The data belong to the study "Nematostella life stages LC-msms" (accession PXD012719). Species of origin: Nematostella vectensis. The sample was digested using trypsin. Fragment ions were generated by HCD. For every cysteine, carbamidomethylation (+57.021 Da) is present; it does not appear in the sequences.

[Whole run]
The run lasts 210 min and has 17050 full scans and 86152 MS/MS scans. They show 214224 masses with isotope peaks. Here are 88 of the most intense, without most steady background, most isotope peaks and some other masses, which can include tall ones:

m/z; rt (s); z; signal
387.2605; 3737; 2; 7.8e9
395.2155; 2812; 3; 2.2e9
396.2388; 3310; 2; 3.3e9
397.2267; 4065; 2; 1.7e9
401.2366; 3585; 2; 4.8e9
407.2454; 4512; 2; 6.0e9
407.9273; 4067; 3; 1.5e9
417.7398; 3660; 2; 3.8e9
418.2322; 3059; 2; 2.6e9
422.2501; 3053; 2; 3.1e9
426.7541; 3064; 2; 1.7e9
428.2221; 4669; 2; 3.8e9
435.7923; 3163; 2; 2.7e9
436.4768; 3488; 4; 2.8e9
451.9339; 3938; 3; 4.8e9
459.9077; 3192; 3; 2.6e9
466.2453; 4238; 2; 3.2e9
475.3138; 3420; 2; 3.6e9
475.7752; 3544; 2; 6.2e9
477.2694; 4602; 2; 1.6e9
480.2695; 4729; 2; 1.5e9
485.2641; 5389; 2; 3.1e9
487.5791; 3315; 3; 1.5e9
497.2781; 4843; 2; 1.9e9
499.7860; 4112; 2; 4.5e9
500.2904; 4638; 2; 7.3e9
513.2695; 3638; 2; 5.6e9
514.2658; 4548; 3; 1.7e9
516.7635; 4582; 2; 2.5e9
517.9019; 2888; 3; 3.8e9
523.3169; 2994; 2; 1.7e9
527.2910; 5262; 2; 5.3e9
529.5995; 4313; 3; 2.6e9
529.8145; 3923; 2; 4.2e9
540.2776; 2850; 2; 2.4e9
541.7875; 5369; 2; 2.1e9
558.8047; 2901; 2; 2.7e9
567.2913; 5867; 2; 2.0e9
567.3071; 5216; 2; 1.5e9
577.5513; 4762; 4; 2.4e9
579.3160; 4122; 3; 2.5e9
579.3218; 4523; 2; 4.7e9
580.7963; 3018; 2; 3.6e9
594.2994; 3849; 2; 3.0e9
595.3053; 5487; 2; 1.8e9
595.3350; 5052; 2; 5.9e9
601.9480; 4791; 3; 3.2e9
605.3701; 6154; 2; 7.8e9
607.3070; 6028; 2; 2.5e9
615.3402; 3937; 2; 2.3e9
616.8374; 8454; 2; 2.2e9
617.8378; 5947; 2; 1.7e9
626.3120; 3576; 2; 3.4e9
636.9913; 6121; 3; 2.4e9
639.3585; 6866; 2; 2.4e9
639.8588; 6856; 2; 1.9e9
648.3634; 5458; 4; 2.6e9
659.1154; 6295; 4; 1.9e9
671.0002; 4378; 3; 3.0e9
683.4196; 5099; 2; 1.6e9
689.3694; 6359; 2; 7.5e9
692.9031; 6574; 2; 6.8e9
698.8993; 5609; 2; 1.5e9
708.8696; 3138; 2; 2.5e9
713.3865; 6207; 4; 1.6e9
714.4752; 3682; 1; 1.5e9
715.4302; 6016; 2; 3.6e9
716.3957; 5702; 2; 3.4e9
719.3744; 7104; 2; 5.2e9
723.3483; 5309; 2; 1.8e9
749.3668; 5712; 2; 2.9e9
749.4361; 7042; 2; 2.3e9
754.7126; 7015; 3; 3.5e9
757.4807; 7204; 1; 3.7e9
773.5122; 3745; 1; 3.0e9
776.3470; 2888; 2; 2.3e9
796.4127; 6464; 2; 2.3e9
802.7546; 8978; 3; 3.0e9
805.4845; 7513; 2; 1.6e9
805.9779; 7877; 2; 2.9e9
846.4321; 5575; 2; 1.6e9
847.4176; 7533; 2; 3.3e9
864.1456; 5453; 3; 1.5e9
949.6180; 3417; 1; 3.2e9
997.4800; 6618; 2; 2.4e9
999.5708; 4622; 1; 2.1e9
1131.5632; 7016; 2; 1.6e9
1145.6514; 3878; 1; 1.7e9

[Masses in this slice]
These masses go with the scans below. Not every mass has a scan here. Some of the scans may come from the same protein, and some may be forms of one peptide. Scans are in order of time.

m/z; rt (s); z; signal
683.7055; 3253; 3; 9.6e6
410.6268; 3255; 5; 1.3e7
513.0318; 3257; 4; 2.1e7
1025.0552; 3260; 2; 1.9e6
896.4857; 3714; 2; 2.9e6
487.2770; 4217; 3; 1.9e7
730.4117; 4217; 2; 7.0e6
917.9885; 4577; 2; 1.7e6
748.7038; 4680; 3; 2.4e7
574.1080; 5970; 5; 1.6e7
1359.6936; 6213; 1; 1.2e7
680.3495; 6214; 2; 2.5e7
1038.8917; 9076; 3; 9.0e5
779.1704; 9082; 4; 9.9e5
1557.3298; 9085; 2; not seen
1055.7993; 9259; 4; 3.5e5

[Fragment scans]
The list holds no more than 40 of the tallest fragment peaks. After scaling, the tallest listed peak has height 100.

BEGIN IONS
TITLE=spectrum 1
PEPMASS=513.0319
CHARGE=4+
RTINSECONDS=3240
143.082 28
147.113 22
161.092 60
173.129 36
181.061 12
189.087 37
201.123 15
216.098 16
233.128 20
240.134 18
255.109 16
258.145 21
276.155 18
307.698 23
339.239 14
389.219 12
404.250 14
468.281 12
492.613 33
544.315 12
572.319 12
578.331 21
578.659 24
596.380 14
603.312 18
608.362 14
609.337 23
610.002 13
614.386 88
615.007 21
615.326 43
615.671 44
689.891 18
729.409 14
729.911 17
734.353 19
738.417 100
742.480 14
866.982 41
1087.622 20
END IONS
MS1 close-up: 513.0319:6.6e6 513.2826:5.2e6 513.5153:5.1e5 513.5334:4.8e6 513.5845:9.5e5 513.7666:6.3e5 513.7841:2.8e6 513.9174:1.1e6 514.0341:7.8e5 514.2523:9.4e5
Match: TSQGSLPYKDVMKPLKEK (99%)
From: Uncharacterized protein (NEMVEDRAFT_v1g247592, A7SV43)
What each peak is:
ion	m/z
y1	147.11
a2	161.09
int SL-CO	173.13
b2	189.09
int SL	201.12
int SQ	216.10
y2-H2O	258.15
y2	276.16
y5^2+	307.70
int KPL	339.24
int PYK	389.22
y3	404.25
int PLKE	468.28
y12^3+	492.61
y9^2+	544.32
y15^3+	578.33
y5-H2O	596.38
int PYKDV	603.31
y10^2+	608.36
y5	614.39
y11^2+	689.89
y12-H2O^2+	729.41
y12-NH3^2+	729.91
int PYKDVM	734.35
y12^2+	738.42
y6	742.48
y15^2+	866.98
y9	1087.62

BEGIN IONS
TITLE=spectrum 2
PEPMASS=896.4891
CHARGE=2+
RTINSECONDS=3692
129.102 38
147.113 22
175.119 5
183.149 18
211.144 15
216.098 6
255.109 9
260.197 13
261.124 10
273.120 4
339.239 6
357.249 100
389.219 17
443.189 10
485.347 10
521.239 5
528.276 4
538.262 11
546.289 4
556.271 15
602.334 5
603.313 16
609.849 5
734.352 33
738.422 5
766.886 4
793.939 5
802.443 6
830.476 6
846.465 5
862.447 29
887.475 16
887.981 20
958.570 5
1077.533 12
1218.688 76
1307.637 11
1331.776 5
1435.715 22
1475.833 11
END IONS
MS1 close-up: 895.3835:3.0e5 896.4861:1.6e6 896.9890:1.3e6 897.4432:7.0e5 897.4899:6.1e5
Relative to scan 1, the neutral mass is about 257.13 Da lighter. The peaks in common include that scan's y1. Moved by the same mass, divided by the ion's charge: that scan's y5 to 357.25 (y3 here), y6 to 485.35 (y4 here), y9 to 830.48 (y7 here), y12^2+ to 609.85 (y10^2+ here), y15^2+ to 738.42 (y13^2+ here).
Match: TSQGSLPYKDVMKPLK (99%)
From: Uncharacterized protein (NEMVEDRAFT_v1g247592, A7SV43)
What each peak is:
ion	m/z
y1-H2O	129.10
y1	147.11
int LP-CO	183.15
int LP	211.14
int SQ	216.10
int SQG-H2O	255.11
y2	260.20
int PY	261.12
int SQG	273.12
y3-H2O	339.24
y3	357.25
int PYK	389.22
b5-H2O	443.19
y4	485.35
b6-H2O	556.27
int PYKDV	603.31
y10^2+	609.85
int PYKDVM	734.35
y13^2+	738.42
b14^2+	766.89
y14-NH3^2+	793.94
y14^2+	802.44
y7	830.48
parent-H2O^2+	887.48
parent-NH3^2+	887.98
y8	958.57
b10	1077.53
y10	1218.69
b12	1307.64
y11	1331.78
b13	1435.72
y13	1475.83

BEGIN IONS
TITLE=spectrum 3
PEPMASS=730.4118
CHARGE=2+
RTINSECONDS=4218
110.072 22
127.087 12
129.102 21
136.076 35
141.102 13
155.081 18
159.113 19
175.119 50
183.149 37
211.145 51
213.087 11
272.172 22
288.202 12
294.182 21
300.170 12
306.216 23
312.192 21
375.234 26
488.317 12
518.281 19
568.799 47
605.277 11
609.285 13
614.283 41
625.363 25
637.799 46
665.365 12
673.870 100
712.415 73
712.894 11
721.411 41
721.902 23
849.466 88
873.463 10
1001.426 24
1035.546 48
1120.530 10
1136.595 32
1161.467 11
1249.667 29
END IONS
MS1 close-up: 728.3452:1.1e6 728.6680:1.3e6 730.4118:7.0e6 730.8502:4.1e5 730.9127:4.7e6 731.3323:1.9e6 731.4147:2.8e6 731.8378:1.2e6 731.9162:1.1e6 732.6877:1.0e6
Match: LPLTWHSHISLR (99%)
From: Uncharacterized protein (NEMVEDRAFT_v1g247592, A7SV43)
What each peak is:
ion	m/z
imm. H	110.07
y1	175.12
a2	183.15
b2	211.15
y2	288.20
int PLT-H2O	294.18
b3-H2O	306.22
int PLT	312.19
y3	375.23
y4	488.32
y8^2+	518.28
y9^2+	568.80
y11^2+	673.87
y6	712.42
parent-H2O^2+	721.41
parent-NH3^2+	721.90
y7	849.47
y8	1035.55
y9	1136.60
y10	1249.67

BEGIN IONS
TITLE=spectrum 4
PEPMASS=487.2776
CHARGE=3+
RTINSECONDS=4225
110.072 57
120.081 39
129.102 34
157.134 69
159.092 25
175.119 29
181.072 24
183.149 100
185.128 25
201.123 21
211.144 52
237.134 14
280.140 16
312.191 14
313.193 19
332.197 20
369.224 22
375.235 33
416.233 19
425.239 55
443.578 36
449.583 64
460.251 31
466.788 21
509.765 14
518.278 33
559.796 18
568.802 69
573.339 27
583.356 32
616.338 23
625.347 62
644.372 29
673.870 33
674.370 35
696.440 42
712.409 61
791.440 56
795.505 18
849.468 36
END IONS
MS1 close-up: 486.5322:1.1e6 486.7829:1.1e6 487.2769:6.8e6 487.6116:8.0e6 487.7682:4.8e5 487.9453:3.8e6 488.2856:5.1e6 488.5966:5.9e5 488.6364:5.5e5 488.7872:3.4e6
The same neutral mass as scan 3, in a different charge state and at about the same time. The peaks in common include scan 3's b2, y1, y3, y6, y7, y8^2+, y9^2+ and y11^2+.
Match: LPLTWHSHISLR (99%)
From: Uncharacterized protein (NEMVEDRAFT_v1g247592, A7SV43)
What each peak is:
ion	m/z
imm. H	110.07
imm. W	159.09
y1	175.12
a2	183.15
int IS	201.12
b2	211.14
int PLT	312.19
y5^2+	313.19
y3	375.24
y7-H2O^2+	416.23
y7^2+	425.24
y11^3+	449.58
y8-NH3^2+	509.77
y8^2+	518.28
y9-H2O^2+	559.80
y9^2+	568.80
y10-H2O^2+	616.34
y10^2+	625.35
y11^2+	673.87
y11^2+ isotope	674.37
y6	712.41
y7	849.47

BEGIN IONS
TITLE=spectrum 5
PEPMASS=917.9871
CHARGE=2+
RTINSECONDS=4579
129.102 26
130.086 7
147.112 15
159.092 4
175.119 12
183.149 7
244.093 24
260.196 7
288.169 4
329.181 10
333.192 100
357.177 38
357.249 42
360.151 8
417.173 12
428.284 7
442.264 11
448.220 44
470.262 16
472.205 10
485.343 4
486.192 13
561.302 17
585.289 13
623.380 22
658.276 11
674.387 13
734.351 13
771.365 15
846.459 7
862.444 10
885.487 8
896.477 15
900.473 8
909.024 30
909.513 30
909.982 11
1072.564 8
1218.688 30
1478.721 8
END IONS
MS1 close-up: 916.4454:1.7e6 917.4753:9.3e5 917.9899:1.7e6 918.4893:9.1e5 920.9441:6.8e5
Match: [Carbamyl]-TSQGSLPYKDVMKPLK (35%); or another sequence or form (65%)
From: Uncharacterized protein (NEMVEDRAFT_v1g247592, A7SV43), if the peptide is right
What each peak is:
ion	m/z
y1-H2O	129.10
y1-NH3	130.09
y1	147.11
y2	260.20
y3	357.25
b3	360.15
b4	417.17
y4	485.34
b5-H2O	486.19
int PYKDVM	734.35
y10	1218.69
b13	1478.72

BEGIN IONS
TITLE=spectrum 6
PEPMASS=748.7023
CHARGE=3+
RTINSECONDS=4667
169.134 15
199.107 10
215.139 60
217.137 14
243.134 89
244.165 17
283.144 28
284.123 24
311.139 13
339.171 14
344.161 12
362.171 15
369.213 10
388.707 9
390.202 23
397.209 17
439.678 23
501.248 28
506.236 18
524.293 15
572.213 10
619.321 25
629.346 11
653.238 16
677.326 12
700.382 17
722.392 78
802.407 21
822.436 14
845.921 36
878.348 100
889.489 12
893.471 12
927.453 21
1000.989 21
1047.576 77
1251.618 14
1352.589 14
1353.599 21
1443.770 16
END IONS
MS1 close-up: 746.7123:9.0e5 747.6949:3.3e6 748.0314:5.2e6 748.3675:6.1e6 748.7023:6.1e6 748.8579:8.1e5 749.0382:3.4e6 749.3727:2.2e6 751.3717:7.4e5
Match: LEFYSCPGEIPHLAKPCPK at M+1 (99%)
From: Uncharacterized protein (NEMVEDRAFT_v1g247592, A7SV43)
What each peak is:
ion	m/z
a2	215.14
b2	243.13
y2	244.17
int FY-CO	283.14
int PGE	284.12
int FY	311.14
b3	390.20
int PGEI	397.21
y4	501.25
y9^2+	524.29
y5	629.35
y6	700.38
y13^2+	722.39
y14^2+	802.41
y15^2+	845.92
y16^2+	927.45
y17^2+	1000.99
y9	1047.58
y13	1443.77

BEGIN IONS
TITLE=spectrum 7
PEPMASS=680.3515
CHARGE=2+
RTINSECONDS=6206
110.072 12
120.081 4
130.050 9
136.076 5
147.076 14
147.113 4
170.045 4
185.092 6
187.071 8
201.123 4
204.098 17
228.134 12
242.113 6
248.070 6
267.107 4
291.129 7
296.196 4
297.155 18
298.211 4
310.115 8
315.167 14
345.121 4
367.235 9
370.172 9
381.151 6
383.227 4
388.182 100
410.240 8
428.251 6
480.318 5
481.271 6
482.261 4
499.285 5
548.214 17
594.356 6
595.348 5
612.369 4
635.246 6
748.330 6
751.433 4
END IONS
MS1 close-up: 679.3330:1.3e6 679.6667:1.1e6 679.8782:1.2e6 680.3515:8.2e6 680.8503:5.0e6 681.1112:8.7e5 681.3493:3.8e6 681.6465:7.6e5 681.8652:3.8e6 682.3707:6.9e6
Match: LNSILALSCPSGQ (98%)
From: Uncharacterized protein (NEMVEDRAFT_v1g247592, A7SV43)
What each peak is:
ion	m/z
y1-NH3	130.05
y1	147.08
int PS	185.09
y2-NH3	187.07
int SI	201.12
y2	204.10
b2	228.13
int PSG	242.11
int SC	248.07
y3	291.13
b3-H2O	297.16
int ILA	298.21
b3	315.17
int SCP	345.12
y4-H2O	370.17
y4	388.18
b4-H2O	410.24
b4	428.25
y5	548.21
b6-H2O	594.36
b6-NH3	595.35
b6	612.37
y6	635.25
y7	748.33

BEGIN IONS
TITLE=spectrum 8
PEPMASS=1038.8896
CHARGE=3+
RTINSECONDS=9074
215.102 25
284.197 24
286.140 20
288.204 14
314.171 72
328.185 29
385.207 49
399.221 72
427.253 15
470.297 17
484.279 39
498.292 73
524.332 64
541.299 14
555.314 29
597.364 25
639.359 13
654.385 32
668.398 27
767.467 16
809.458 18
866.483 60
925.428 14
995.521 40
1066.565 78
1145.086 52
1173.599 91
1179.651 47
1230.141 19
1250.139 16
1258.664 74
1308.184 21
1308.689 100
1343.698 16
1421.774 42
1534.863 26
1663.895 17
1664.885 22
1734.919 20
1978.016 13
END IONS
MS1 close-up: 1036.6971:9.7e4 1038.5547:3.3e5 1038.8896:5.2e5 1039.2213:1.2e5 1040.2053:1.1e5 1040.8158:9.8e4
Match: VDVIAVGIGPDVNEAELLEIAEGGLDHVIR at M+2 (99%)
From: Uncharacterized protein (NEMVEDRAFT_v1g247592, A7SV43)
What each peak is:
ion	m/z
b2	215.10
int VIA	284.20
int GLD	286.14
y2	288.20
b3	314.17
int DVI	328.19
int DVIA	399.22
b4	427.25
a5	470.30
b5	498.29
y4	524.33
b6	597.36
y5	639.36
b7	654.39
b8	767.47
y7	809.46
y8	866.48
y9	995.52
y10	1066.57
y21^2+	1145.09
y22^2+	1173.60
y11	1179.65
y23^2+	1230.14
y24-NH3^2+	1250.14
y24^2+	1258.66
y25^2+	1308.18
y12	1308.69
y26^2+	1343.70
y13	1421.77
y14	1534.86
y15	1663.90
y15 isotope	1664.89
y16	1734.92
y18	1978.02

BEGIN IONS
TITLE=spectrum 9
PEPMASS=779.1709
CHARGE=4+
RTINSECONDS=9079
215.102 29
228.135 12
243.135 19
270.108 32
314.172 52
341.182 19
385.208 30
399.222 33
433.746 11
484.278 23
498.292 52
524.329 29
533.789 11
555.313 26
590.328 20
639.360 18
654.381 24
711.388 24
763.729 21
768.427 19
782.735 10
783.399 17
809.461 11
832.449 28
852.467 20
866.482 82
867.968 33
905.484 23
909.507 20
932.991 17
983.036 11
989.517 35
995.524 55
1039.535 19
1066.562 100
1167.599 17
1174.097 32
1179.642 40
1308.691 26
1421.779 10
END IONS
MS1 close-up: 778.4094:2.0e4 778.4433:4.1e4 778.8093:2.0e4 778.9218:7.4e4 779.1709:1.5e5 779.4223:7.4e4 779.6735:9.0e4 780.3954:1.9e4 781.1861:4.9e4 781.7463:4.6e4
Match: VDVIAVGIGPDVNEAELLEIAEGGLDHVIR at M+1 (95%)
From: Uncharacterized protein (NEMVEDRAFT_v1g247592, A7SV43)
What each peak is:
ion	m/z
b2	215.10
int AVG	228.14
int EL	243.14
int GPD	270.11
b3	314.17
int DVIA	399.22
y8^2+	433.75
b5	498.29
y4	524.33
y10^2+	533.79
y15^3+	555.31
y11^2+	590.33
y5	639.36
b7	654.38
y13^2+	711.39
y21^3+	763.73
y22^3+	782.74
y7	809.46
y15^2+	832.45
y8	866.48
y16^2+	867.97
y18^2+	989.52
y9	995.52
y10	1066.56
y11	1179.64
y12	1308.69
y13	1421.78

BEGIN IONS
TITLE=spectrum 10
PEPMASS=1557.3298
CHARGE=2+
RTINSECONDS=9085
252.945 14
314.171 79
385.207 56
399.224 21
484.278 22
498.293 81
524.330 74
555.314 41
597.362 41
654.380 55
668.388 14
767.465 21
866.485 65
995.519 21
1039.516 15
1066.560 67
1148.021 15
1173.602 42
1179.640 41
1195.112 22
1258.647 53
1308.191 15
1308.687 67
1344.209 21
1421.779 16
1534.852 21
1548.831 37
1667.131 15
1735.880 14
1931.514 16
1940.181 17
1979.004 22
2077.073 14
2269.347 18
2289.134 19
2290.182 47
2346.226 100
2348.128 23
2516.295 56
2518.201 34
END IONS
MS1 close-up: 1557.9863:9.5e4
Match: VDVIAVGIGPDVNEAELLEIAEGGLDHVIR at M+1 (95%)
From: Uncharacterized protein (NEMVEDRAFT_v1g247592, A7SV43)
What each peak is:
ion	m/z
b3	314.17
int DVIA	399.22
b5	498.29
y4	524.33
b6	597.36
b7	654.38
b8	767.47
y8	866.49
y9	995.52
y10	1066.56
y22^2+	1173.60
y11	1179.64
y24^2+	1258.65
y25^2+	1308.19
y12	1308.69
y13	1421.78
y14	1534.85
y19	2077.07
y21	2289.13
y22	2346.23
y24	2516.30

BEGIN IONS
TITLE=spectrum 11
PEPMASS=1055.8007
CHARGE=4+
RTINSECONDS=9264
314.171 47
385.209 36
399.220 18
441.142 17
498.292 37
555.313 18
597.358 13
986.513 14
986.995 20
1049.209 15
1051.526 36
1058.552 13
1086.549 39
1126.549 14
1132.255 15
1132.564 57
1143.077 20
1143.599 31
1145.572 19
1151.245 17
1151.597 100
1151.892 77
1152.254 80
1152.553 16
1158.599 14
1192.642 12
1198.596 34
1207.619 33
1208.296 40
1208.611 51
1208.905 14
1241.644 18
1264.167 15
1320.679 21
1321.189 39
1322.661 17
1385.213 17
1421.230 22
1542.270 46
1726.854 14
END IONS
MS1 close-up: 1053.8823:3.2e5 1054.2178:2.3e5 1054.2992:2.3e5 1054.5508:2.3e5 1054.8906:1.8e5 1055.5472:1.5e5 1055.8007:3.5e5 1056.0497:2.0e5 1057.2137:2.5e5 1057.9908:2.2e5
Match: VDVIAVGIGPDVNEAELLEIAEGGLDHVIRVDDYEALATK at M+2 (70%); or VDVIAVGIGPDVN[Deamidated]EAELLEIAEGGLDHVIRVDDYEALATK at M+1 (15%)
From: Uncharacterized protein (NEMVEDRAFT_v1g247592, A7SV43)
What each peak is (first sequence):
ion	m/z
b3	314.17
int EALA	385.21
int DVIA	399.22
b5	498.29
b6	597.36
y18^2+	986.51
y20^2+	1086.55
y31^3+	1132.26
y21^2+	1143.08
y32^3+	1151.25
y22-H2O^2+	1198.60
y22^2+	1207.62
y23^2+	1264.17
y24^2+	1320.68
y24^2+ isotope	1321.19
y25^2+	1385.21
y28^2+	1542.27
y15-H2O	1726.85

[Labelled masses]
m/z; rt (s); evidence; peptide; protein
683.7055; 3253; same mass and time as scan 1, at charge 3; TSQGSLPYKDVMKPLKEK; Uncharacterized protein (A7SV43)
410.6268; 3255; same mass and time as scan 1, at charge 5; TSQGSLPYKDVMKPLKEK; Uncharacterized protein (A7SV43)
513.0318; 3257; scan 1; TSQGSLPYKDVMKPLKEK; Uncharacterized protein (A7SV43)
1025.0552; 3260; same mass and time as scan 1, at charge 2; TSQGSLPYKDVMKPLKEK; Uncharacterized protein (A7SV43)
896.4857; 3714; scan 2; TSQGSLPYKDVMKPLK; Uncharacterized protein (A7SV43)
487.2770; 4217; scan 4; LPLTWHSHISLR; Uncharacterized protein (A7SV43)
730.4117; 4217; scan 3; LPLTWHSHISLR; Uncharacterized protein (A7SV43)
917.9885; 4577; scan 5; [Carbamyl]-TSQGSLPYKDVMKPLK (only a guess); Uncharacterized protein (A7SV43), if the peptide is right
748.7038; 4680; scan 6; LEFYSCPGEIPHLAKPCPK at M+1; Uncharacterized protein (A7SV43)
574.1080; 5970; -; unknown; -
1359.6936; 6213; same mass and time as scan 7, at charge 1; LNSILALSCPSGQ; Uncharacterized protein (A7SV43)
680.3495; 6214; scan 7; LNSILALSCPSGQ; Uncharacterized protein (A7SV43)
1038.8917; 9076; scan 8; VDVIAVGIGPDVNEAELLEIAEGGLDHVIR at M+2; Uncharacterized protein (A7SV43)
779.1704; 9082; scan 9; VDVIAVGIGPDVNEAELLEIAEGGLDHVIR at M+1; Uncharacterized protein (A7SV43)
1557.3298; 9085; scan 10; VDVIAVGIGPDVNEAELLEIAEGGLDHVIR at M+1; Uncharacterized protein (A7SV43)
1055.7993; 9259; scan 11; VDVIAVGIGPDVNEAELLEIAEGGLDHVIRVDDYEALATK at M+2 (uncertain); Uncharacterized protein (A7SV43)

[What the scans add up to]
- Scans 1, 2, 3, 4, 6, 7, 8, 9, 10 and 11: 7 peptides of Uncharacterized protein (NEMVEDRAFT_v1g247592, A7SV43). These scans cover residues 1103-1133, 1249-1266 and 1268-1320 of its 1323 residues. Scan 5 may belong here too.